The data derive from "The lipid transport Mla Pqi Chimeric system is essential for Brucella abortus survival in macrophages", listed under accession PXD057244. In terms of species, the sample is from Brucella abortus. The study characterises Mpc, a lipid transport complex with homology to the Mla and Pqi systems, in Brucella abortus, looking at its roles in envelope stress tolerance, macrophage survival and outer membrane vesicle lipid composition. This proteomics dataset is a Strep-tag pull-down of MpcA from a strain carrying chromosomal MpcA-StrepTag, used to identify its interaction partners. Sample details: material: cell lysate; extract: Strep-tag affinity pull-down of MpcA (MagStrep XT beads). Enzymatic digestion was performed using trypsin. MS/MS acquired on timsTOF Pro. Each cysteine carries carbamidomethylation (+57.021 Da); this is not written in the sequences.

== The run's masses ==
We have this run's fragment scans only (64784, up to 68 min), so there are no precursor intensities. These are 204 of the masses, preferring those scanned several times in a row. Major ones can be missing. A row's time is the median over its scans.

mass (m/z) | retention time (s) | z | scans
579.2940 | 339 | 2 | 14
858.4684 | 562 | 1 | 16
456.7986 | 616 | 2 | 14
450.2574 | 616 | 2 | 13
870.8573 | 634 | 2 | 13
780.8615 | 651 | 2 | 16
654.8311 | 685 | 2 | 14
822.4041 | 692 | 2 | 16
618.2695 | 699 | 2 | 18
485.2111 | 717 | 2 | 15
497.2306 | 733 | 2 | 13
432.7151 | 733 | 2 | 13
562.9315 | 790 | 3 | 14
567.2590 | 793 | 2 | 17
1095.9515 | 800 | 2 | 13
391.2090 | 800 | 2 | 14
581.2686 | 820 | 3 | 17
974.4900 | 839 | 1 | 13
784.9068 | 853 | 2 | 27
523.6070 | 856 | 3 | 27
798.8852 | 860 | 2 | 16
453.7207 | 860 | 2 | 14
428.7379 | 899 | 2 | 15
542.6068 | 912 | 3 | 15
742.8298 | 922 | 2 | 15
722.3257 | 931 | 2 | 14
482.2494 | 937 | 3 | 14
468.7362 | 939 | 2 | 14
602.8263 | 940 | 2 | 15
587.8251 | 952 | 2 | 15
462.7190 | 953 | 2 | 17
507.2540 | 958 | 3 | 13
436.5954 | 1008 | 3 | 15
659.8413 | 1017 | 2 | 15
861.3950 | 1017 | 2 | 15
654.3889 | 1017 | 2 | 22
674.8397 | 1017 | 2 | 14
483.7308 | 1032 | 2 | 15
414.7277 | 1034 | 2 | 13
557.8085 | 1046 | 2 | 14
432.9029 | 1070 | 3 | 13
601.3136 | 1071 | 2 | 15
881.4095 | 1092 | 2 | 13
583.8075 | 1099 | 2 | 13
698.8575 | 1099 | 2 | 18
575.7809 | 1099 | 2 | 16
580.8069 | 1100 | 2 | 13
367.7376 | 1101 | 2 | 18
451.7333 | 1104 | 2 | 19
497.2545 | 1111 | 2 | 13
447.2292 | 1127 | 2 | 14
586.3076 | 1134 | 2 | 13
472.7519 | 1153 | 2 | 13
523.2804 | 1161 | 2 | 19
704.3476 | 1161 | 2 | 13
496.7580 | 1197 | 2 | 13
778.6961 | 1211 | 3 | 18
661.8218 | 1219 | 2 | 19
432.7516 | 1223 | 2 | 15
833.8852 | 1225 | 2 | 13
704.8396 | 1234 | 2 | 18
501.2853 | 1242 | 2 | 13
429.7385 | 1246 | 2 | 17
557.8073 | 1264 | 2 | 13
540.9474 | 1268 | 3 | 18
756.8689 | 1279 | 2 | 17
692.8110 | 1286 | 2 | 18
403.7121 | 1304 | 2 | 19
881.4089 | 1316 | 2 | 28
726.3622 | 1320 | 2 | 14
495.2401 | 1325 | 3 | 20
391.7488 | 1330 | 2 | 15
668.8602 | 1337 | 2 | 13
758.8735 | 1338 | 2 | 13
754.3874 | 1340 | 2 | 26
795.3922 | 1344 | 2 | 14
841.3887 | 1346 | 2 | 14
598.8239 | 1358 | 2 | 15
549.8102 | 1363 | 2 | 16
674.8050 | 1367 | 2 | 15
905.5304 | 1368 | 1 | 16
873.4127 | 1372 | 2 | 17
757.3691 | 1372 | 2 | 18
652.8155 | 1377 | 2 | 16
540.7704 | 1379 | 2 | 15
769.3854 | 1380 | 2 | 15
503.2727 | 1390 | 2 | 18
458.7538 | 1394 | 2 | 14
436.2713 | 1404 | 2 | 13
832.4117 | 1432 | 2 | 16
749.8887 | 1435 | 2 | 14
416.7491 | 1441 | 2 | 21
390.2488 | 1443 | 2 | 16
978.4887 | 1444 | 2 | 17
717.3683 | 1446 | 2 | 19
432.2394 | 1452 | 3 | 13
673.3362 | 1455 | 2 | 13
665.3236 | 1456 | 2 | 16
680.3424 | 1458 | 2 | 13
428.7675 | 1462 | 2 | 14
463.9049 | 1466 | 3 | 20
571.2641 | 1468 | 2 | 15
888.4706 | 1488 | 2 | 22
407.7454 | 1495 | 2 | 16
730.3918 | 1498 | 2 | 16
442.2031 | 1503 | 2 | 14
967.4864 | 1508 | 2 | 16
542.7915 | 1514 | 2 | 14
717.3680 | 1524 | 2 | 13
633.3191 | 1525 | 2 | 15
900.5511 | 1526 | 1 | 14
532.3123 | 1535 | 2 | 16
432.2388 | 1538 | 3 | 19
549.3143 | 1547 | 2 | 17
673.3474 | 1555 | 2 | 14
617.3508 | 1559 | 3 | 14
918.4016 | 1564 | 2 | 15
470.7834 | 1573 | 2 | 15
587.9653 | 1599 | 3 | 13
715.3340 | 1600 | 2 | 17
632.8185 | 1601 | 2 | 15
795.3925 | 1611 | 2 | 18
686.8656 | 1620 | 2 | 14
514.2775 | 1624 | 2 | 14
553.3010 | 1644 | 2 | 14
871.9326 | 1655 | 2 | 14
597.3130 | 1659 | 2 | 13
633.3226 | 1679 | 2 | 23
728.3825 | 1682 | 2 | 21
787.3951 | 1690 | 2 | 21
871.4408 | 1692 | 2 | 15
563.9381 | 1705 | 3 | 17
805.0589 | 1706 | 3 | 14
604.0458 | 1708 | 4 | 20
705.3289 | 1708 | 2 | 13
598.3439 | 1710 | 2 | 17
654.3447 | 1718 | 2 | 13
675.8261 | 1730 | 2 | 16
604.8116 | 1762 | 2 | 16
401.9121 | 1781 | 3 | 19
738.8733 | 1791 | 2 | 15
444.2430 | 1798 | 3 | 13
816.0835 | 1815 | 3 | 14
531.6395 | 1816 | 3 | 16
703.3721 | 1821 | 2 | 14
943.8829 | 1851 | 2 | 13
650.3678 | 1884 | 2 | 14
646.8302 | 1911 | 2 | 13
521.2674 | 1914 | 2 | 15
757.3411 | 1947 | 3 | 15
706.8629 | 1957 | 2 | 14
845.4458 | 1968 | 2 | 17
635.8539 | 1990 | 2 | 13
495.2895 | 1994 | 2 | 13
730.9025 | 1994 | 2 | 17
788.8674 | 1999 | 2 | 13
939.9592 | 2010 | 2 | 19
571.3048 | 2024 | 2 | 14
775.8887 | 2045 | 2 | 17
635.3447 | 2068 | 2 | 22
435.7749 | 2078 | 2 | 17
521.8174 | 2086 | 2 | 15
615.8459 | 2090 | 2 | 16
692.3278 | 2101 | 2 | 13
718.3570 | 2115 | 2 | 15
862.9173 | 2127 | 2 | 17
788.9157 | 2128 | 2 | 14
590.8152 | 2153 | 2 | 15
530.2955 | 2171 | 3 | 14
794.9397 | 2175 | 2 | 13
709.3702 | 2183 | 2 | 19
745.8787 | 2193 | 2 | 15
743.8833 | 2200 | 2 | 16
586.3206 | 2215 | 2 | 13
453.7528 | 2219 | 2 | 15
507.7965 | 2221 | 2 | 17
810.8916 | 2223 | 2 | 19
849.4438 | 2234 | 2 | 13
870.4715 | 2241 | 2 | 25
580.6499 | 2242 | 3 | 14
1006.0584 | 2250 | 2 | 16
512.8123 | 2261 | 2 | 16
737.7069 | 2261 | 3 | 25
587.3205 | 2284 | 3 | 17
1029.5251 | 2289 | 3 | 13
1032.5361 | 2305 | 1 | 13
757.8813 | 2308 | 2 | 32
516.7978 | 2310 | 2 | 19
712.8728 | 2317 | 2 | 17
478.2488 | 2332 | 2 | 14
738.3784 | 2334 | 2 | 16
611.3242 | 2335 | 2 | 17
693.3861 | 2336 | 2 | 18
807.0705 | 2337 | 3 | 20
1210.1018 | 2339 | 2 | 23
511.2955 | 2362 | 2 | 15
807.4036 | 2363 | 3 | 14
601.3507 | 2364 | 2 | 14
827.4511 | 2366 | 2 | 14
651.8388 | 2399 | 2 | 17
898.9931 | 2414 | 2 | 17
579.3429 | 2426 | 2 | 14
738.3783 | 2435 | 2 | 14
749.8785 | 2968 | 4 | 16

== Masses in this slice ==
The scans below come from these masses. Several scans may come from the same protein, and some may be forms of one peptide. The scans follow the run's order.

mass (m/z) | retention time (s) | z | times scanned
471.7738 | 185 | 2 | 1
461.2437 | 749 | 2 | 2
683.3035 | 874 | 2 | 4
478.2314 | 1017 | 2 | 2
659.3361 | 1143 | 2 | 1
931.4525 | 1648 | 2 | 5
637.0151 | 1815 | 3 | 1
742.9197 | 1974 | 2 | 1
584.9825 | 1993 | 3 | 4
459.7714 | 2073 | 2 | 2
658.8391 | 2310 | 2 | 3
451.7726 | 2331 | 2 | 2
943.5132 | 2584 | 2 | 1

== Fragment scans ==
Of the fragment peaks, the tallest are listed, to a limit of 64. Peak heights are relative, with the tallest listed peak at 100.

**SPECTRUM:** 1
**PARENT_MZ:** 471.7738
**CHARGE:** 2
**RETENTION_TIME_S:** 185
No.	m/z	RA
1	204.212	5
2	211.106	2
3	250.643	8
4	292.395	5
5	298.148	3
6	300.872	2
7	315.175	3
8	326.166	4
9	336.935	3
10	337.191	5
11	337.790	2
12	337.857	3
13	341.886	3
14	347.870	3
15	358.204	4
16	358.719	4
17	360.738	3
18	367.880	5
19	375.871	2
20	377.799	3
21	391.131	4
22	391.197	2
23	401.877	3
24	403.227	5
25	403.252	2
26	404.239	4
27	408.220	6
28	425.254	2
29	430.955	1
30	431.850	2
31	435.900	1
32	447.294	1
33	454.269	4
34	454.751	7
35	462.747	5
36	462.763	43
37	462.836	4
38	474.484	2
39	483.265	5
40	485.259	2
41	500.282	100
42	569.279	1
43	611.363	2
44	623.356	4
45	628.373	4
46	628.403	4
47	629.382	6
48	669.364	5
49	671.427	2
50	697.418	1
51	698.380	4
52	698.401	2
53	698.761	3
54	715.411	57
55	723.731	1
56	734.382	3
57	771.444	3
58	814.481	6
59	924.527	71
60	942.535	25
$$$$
Peak labels: 211.106 = b2-NH3 | 250.643 = y4^2 | 326.166 = int(PVE) | 358.204 = y6^2 | 403.227 = y3 | 425.254 = b4-H2O | 462.763 = precursor-H2O^2 | 483.265 = y4-NH3 | 500.282 = y4 | 611.363 = y5-NH3 | 628.373 = y5 | 698.380 = y6-NH3 | 715.411 = y6 | 814.481 = y7 | 942.535 = precursor
Top hit: QVSKPVER - 99%

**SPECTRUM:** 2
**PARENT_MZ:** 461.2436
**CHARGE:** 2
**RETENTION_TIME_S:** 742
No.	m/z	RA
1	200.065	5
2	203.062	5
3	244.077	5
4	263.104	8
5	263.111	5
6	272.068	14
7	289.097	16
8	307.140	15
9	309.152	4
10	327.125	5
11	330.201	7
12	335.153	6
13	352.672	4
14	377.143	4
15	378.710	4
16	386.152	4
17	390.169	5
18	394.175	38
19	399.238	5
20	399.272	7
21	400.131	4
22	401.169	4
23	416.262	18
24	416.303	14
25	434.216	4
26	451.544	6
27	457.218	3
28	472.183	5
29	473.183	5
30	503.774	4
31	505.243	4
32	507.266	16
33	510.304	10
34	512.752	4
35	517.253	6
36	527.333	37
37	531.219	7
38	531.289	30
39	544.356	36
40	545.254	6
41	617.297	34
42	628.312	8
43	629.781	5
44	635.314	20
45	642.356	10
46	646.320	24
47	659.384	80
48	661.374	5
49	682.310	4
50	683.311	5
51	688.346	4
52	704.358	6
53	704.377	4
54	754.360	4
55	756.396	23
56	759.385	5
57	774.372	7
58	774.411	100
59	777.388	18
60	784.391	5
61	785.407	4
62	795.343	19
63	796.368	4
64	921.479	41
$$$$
Peak labels: 263.104 = b2 | 330.201 = y5^2 | 378.710 = y6-H2O^2 | 399.272 = y3-NH3 | 416.303 = y3 | 527.333 = y4-NH3 | 544.356 = y4 | 642.356 = y5-NH3 | 659.384 = y5 | 756.396 = y6-H2O | 774.411 = y6 | 921.479 = precursor
Top hit: FDDQLRK - 95%

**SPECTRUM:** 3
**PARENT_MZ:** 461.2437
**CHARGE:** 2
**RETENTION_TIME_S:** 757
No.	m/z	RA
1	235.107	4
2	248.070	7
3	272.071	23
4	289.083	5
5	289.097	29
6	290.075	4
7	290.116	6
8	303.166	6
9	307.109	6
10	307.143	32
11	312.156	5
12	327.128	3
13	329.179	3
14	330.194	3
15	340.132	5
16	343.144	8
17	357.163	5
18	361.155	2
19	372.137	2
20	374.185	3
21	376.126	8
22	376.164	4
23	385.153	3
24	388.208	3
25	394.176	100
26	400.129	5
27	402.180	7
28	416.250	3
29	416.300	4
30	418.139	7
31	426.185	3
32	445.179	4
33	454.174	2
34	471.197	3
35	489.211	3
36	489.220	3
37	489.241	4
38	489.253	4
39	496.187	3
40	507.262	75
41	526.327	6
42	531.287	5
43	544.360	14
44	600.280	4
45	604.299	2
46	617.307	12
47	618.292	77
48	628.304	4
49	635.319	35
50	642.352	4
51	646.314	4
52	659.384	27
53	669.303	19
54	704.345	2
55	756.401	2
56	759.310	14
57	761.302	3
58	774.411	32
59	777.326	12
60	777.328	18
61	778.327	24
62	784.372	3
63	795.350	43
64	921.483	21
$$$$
The same precursor as scan 2 and at about the same time. Shared peaks include scan 2's y3, y4, y5, y5^2 and y6.
Peak labels: 235.107 = a2 | 330.194 = y5^2 | 416.300 = y3 | 544.360 = y4 | 642.352 = y5-NH3 | 659.384 = y5 | 756.401 = y6-H2O | 774.411 = y6 | 921.483 = precursor
Top hit: FDDQLRK - 90%

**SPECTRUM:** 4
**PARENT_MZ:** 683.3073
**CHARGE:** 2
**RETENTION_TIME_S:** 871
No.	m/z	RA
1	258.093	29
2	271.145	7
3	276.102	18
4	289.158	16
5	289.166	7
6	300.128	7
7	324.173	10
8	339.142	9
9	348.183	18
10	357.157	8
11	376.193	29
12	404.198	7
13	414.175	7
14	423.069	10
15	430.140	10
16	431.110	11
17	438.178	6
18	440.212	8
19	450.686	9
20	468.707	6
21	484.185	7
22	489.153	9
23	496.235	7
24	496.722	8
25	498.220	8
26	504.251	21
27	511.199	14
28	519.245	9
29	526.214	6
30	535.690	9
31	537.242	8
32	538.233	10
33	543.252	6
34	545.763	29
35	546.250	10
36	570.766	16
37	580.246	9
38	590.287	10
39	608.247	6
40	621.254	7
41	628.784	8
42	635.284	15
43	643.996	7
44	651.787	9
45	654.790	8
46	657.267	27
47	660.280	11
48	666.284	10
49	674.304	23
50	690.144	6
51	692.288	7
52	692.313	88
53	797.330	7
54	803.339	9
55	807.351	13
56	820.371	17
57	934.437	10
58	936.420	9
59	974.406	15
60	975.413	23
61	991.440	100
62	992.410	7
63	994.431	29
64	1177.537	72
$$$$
Peak labels: 258.093 = b3-H2O | 276.102 = b3 | 289.166 = y3 | 300.128 = int(GNQ) | 357.157 = b4-H2O | 376.193 = y4 | 414.175 = b5-H2O | 504.251 = y5 | 537.242 = y11-NH3^2 | 545.763 = y11^2 | 635.284 = y6 | 654.790 = y13^2 | 657.267 = b7-NH3 | 692.313 = y7 | 803.339 = y8-NH3 | 820.371 = y8 | 974.406 = y10-NH3 | 991.440 = y10 | 1177.537 = y12
Top hit: GMSVGNQGMQSGGR - 99%

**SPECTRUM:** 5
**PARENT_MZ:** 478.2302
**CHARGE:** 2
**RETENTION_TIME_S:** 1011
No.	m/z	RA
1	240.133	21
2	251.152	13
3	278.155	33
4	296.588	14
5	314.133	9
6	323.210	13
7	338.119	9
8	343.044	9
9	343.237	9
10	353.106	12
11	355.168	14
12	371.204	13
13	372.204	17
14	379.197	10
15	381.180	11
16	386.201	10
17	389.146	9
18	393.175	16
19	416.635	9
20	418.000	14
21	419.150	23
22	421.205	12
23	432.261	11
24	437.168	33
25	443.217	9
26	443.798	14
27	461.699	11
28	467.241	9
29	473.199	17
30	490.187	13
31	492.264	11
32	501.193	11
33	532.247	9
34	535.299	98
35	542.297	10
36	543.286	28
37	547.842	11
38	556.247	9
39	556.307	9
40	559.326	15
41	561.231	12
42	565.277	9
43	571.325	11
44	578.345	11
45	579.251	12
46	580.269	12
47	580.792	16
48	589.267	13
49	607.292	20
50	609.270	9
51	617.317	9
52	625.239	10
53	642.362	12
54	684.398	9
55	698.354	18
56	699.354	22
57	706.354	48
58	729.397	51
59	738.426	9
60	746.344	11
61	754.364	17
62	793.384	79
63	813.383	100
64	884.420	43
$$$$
Peak labels: 278.155 = y2 | 437.168 = int(DYGT) | 535.299 = y5 | 561.231 = b6-H2O | 579.251 = b6 | 698.354 = y6 | 813.383 = y7 | 884.420 = y8
Top hit: AADYGTVMK - 99%

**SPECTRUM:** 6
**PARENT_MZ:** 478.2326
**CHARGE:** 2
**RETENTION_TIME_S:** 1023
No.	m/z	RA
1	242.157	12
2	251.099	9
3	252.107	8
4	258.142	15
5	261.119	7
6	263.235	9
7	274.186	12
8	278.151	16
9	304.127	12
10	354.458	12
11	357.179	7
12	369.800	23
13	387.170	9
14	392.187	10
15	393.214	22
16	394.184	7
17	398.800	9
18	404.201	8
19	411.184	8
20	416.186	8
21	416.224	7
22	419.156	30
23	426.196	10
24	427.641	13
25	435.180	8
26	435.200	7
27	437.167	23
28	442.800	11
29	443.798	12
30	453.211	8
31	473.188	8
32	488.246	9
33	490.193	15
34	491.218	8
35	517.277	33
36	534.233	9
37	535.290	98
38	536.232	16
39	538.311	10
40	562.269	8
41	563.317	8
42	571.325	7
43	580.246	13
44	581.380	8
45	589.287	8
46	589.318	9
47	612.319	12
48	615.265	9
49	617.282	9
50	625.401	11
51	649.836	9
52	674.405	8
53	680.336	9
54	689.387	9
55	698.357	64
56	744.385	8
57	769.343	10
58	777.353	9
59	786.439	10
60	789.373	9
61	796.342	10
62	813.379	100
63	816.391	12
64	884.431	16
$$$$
The same precursor as scan 5 and at about the same time. The peaks in common include scan 5's y2, y5, y6, y7 and y8.
Peak labels: 278.151 = y2 | 437.167 = int(DYGT) | 517.277 = y5-H2O | 535.290 = y5 | 680.336 = y6-H2O | 698.357 = y6 | 796.342 = y7-NH3 | 813.379 = y7 | 884.431 = y8
Top hit: AADYGTVMK - 99%

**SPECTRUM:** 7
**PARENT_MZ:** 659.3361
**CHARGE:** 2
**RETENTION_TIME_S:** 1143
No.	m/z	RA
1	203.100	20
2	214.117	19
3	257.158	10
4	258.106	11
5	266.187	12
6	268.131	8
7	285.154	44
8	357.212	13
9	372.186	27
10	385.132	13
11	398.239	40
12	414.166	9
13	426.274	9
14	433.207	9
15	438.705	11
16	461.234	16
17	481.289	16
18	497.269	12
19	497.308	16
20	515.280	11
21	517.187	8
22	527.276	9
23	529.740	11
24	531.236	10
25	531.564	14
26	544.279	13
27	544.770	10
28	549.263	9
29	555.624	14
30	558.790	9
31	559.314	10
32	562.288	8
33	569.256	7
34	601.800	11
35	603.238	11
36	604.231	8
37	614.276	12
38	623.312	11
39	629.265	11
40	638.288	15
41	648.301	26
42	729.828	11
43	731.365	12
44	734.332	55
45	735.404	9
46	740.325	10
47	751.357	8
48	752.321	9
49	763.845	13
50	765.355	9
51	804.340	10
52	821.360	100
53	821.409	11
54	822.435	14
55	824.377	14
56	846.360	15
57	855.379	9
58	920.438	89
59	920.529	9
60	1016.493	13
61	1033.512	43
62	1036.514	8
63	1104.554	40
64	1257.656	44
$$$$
Peak labels: none
Top hit: no peptide assigned

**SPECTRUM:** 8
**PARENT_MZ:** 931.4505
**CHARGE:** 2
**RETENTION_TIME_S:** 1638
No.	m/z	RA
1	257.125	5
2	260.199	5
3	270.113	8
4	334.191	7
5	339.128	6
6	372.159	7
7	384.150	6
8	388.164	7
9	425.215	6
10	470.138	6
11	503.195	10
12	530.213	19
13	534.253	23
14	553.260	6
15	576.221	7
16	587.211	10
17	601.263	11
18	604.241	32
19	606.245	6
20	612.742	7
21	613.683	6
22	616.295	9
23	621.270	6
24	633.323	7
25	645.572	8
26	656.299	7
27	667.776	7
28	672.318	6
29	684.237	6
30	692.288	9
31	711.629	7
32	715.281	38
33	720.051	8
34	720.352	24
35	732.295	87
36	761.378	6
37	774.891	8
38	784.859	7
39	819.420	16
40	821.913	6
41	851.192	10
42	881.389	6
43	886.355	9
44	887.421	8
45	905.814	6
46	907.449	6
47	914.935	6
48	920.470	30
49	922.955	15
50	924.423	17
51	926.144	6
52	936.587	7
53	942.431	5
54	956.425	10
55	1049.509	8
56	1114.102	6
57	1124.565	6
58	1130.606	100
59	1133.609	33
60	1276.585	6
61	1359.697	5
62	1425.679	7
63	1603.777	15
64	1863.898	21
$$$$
Peak labels: 388.164 = b4 | 503.195 = b5 | 534.253 = y5 | 587.211 = b6-NH3 | 604.241 = b6 | 616.295 = y6-NH3 | 633.323 = y6 | 715.281 = b7-NH3 | 720.352 = y7 | 732.295 = b7 | 819.420 = y8 | 887.421 = y17-NH3^2 | 920.470 = y9 | 924.423 = b9-H2O | 942.431 = b9 | 1130.606 = y11 | 1359.697 = y13 | 1425.679 = b14-NH3
Top hit: AMNADTQPITVSVNSEGK - 99%

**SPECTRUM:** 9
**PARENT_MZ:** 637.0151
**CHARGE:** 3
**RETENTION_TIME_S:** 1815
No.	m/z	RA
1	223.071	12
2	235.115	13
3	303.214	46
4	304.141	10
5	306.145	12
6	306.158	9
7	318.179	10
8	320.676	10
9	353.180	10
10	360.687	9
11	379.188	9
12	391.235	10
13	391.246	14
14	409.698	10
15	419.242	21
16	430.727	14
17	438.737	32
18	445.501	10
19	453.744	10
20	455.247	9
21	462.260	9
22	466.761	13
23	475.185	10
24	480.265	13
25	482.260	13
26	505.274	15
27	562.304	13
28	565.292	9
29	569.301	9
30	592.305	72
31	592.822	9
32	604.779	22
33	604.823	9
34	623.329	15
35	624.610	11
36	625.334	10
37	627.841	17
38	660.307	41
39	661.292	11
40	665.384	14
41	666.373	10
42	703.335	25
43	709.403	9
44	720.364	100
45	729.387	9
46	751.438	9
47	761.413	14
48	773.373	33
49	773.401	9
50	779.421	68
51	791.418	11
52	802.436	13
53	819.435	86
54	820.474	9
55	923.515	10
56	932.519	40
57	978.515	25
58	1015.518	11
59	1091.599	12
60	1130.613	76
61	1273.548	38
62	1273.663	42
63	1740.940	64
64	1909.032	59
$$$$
Peak labels: 303.214 = y2 | 306.158 = b3 | 360.687 = y6^2 | 391.246 = a4 | 419.242 = b4 | 438.737 = b8^2 | 466.761 = y8^2 | 480.265 = b9-H2O^2 | 505.274 = y4 | 592.305 = y5 | 665.384 = b6 | 703.335 = y6-NH3 | 720.364 = y6 | 761.413 = b7-H2O | 779.421 = b7 | 802.436 = y14^2 | 819.435 = y7 | 932.519 = y8 | 1130.613 = y10 | 1740.940 = y15 | 1909.032 = precursor
Top hit: APHIFVNPTIVQSSDKR - 99%

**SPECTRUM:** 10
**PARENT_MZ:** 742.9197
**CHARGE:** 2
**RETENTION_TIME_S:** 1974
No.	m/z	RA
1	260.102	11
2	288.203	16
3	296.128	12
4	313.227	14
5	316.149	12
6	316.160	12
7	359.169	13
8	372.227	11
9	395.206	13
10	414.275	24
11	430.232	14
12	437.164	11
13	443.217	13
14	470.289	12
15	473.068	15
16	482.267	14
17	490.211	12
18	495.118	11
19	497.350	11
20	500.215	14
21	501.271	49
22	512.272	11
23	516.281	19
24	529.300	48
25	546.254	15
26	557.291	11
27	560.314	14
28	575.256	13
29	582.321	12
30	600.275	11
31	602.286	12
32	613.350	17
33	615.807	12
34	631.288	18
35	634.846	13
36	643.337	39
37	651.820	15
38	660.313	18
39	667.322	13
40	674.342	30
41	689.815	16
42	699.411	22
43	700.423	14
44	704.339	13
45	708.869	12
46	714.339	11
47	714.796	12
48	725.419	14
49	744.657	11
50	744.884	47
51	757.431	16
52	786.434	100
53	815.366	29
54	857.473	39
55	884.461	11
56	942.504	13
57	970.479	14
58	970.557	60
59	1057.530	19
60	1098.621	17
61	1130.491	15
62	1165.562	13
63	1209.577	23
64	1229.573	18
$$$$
Peak labels: 414.275 = y4 | 430.232 = int(STQL) | 512.272 = y5-NH3 | 529.300 = y5 | 634.846 = y13-H2O^2 | 699.411 = b7 | 786.434 = b8 | 857.473 = b9 | 970.557 = y10 | 1098.621 = y11
Top hit: VVSTQLASAVDPVAK - 99%

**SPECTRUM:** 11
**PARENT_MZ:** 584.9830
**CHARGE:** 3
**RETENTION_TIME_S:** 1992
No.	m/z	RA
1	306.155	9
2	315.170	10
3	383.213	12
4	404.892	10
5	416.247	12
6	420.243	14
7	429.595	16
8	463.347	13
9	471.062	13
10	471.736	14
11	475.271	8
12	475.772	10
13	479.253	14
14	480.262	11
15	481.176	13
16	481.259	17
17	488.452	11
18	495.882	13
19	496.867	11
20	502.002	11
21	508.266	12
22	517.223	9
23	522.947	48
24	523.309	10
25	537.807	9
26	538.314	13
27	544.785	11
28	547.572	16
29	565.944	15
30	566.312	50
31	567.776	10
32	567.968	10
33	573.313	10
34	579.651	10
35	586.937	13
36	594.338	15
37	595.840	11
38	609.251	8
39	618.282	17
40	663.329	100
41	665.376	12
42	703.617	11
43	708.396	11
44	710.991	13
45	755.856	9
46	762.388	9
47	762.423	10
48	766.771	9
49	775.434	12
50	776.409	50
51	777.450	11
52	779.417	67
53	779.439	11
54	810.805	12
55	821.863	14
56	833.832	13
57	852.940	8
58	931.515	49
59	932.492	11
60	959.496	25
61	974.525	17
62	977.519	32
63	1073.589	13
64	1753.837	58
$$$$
Against scan 9, this peptide measures about 156.10 Da lighter. Shared peaks include scan 9's b3, b6 and b7. Shifted by that mass: scan 9's y7 to 663.329 (y6 here), y8 to 776.409 (y7 here), y10 to 974.525 (y9 here).
Peak labels: 306.155 = b3 | 479.253 = y9-NH3^2 | 480.262 = b9-H2O^2 | 538.314 = a5 | 544.785 = y10^2 | 566.312 = b5 | 594.338 = int(PHIFV) | 663.329 = y6 | 665.376 = b6 | 762.388 = b7-NH3 | 776.409 = y7 | 779.417 = b7 | 959.496 = b9-H2O | 974.525 = y9 | 977.519 = b9 | 1073.589 = b10-NH3
Top hit: APHIFVNPTIVQSSDK - 90%

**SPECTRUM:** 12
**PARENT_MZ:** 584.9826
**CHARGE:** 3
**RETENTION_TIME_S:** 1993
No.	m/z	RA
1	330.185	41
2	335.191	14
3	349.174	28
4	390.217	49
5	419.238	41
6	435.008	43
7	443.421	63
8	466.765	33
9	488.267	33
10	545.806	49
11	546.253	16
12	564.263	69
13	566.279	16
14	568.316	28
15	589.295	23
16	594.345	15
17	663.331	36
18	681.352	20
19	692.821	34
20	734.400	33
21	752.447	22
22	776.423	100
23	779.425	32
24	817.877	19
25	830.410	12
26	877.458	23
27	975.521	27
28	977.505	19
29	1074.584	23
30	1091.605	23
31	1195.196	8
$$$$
The same precursor as scan 11 and at about the same time. Shared peaks include that scan's b7, b9, y6 and y7.
Peak labels: 349.174 = y3 | 390.217 = b7^2 | 419.238 = b4 | 545.806 = b10^2 | 546.253 = y5-H2O | 564.263 = y5 | 663.331 = y6 | 776.423 = y7 | 779.425 = b7 | 877.458 = y8 | 977.505 = b9
Top hit: APHIFVNPTIVQSSDK - 90%

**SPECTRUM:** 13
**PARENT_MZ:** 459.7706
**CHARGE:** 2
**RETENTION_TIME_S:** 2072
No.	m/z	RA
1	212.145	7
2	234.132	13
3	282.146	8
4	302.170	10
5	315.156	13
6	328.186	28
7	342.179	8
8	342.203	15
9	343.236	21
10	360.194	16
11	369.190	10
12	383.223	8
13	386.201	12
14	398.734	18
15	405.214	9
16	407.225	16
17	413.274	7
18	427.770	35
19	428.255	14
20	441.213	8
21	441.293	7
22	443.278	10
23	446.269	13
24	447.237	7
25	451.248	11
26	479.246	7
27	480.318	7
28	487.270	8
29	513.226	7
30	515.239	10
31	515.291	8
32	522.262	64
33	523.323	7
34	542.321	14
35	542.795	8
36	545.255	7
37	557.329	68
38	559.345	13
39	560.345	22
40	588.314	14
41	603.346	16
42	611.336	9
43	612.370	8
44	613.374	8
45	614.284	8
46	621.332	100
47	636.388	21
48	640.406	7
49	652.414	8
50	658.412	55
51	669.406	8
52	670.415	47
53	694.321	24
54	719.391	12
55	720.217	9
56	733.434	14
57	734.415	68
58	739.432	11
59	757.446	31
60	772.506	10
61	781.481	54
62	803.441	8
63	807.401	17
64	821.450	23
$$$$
Peak labels: 360.194 = b3 | 427.770 = precursor-CH4SO^2 | 428.255 = y4-H2O | 542.321 = y5-NH3 | 559.345 = y5 | 640.406 = y6-H2O | 658.412 = y6
Top hit: M[Oxidation]LVIDLAK - 90%

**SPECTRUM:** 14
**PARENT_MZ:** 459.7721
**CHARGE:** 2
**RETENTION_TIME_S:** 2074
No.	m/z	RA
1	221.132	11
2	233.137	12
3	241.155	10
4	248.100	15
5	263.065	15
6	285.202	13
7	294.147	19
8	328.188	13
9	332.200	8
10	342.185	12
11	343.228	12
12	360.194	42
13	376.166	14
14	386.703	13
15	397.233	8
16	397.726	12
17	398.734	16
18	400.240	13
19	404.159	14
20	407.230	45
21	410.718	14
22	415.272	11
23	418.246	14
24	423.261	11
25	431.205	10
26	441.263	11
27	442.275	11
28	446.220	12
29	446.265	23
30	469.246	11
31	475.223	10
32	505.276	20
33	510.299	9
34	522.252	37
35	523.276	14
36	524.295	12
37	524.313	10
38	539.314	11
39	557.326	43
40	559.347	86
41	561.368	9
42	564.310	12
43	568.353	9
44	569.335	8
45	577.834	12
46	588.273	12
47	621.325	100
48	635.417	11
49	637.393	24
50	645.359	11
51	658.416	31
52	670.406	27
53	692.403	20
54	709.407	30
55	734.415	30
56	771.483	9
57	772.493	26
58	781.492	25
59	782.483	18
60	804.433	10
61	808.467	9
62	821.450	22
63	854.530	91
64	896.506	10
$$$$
Same precursor as scan 13 and at about the same time. Recurring here: scan 13's b3, y5 and y6.
Peak labels: 332.200 = a3 | 342.185 = b3-H2O | 360.194 = b3 | 446.265 = y4 | 524.313 = b5-CH4SO | 559.347 = y5 | 637.393 = b6-CH4SO | 658.416 = y6 | 771.483 = y7
Top hit: M[Oxidation]LVIDLAK - 98%

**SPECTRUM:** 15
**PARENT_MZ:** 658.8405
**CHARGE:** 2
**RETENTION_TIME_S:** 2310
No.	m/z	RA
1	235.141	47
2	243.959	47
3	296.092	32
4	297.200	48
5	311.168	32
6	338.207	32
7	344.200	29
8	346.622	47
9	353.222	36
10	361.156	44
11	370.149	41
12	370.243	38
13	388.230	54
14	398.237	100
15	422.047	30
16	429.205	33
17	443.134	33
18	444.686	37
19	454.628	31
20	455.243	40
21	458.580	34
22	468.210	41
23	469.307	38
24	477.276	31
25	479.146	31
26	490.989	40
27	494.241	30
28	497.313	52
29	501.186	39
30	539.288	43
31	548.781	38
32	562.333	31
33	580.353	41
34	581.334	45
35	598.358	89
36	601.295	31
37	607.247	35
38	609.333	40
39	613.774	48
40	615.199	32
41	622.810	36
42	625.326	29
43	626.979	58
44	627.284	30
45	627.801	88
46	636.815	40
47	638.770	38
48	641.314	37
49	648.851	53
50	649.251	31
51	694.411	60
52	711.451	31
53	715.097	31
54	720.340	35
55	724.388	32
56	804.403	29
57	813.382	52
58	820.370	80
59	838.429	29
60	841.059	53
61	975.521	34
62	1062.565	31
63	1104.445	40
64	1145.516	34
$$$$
Peak labels: 370.243 = a4 | 398.237 = b4 | 497.313 = b5 | 580.353 = b6-H2O | 581.334 = b6-NH3 | 598.358 = b6 | 694.411 = b7-NH3 | 711.451 = b7 | 820.370 = y7
Top hit: NIGLVTLQEQDS - 90%

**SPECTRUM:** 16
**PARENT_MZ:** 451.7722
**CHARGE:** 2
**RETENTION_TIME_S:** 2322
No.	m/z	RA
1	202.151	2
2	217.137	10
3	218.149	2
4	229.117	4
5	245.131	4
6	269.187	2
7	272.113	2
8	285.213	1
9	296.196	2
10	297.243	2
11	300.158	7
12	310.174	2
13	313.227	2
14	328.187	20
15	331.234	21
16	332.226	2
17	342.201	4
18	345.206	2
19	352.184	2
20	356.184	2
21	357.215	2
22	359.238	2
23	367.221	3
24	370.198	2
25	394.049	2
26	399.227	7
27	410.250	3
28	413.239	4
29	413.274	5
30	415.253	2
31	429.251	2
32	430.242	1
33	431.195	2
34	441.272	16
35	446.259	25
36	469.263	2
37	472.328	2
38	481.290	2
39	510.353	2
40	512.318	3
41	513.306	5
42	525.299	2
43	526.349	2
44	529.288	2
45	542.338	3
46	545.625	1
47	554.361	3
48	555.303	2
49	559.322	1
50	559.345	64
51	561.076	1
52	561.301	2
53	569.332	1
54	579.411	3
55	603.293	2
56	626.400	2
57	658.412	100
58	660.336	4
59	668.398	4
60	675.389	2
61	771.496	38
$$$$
Against scan 14, the neutral mass is about 16.00 Da lighter. The peaks in common include scan 14's y4, y5, y6 and y7.
Peak labels: 217.137 = a2 | 218.149 = y2 | 229.117 = int(ID) | 245.131 = b2 | 328.187 = int(VID) | 331.234 = y3 | 342.201 = int(IDL) | 413.239 = int(IDLA) | 441.272 = int(LVID) | 446.259 = y4 | 559.345 = y5 | 658.412 = y6 | 771.496 = y7
Top hit: MLVIDLAK - 99%

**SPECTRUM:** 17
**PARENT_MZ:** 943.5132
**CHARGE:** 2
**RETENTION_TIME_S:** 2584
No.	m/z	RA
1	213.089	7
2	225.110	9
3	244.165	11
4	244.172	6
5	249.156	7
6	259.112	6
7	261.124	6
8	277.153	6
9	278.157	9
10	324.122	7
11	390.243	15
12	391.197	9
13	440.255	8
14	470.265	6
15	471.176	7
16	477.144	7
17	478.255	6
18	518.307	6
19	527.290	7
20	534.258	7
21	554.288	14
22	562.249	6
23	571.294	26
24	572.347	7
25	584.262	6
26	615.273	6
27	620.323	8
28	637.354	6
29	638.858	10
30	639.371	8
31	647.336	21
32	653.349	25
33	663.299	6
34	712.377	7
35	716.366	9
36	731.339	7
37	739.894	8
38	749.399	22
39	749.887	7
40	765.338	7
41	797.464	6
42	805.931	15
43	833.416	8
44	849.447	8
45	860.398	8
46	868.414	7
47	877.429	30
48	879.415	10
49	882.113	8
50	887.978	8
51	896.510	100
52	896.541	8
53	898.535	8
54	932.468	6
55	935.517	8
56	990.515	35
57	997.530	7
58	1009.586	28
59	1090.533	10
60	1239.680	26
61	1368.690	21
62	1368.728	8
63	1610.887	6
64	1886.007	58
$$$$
Peak labels: 244.165 = y2 | 249.156 = a2 | 277.153 = b2 | 390.243 = b3 | 534.258 = int(YLQE) | 647.336 = b5 | 653.349 = int(PIDEVV) | 739.894 = y13-H2O^2 | 860.398 = b7-NH3 | 877.429 = b7 | 896.510 = y8 | 990.515 = b8 | 1009.586 = y9 | 1239.680 = y11 | 1368.728 = y12 | 1886.007 = precursor
Top hit: IYLQETEIPIDEVVPK - 90%

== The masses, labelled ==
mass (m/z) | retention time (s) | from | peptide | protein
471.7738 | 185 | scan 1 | QVSKPVER | def-2
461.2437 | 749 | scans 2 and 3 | FDDQLRK | def-2
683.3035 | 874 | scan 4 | GMSVGNQGMQSGGR | TonB system transport protein, ExbD/TolR family (Q57BI1)
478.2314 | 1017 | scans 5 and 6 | AADYGTVMK | TonB system transport protein, ExbD/TolR family (Q57BI1)
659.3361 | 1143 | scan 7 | unknown | -
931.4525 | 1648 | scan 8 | AMNADTQPITVSVNSEGK | TonB system transport protein, ExbD/TolR family (Q57BI1)
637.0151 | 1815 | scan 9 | APHIFVNPTIVQSSDKR | def-2
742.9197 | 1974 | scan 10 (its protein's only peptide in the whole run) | VVSTQLASAVDPVAK | Amino acid ABC transporter, periplasmic amino acid-binding protein (Q57AU7) (rests on one peptide)
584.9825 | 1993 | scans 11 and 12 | APHIFVNPTIVQSSDK | def-2
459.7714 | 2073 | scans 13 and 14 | M[Oxidation]LVIDLAK | def-2
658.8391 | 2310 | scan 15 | NIGLVTLQEQDS | TonB system transport protein, ExbD/TolR family (Q57BI1)
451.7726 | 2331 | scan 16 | MLVIDLAK | def-2
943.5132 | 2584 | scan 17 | IYLQETEIPIDEVVPK | TonB system transport protein, ExbD/TolR family (Q57BI1)

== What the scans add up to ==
- Scans 1, 2, 3, 9, 11, 12, 13, 14 and 16: 5 peptides of Peptide deformylase (def-2, Q576S9). These scans cover residues 28-42, 70-77 and 83-99 of its 187 residues.
- Scans 4, 5, 6, 8, 15 and 17: 5 peptides of TonB system transport protein, ExbD/TolR family (BruAb1_1684, Q57BI1). These scans cover residues 2-15, 66-99, 119-127 and 139-150 of its 150 residues.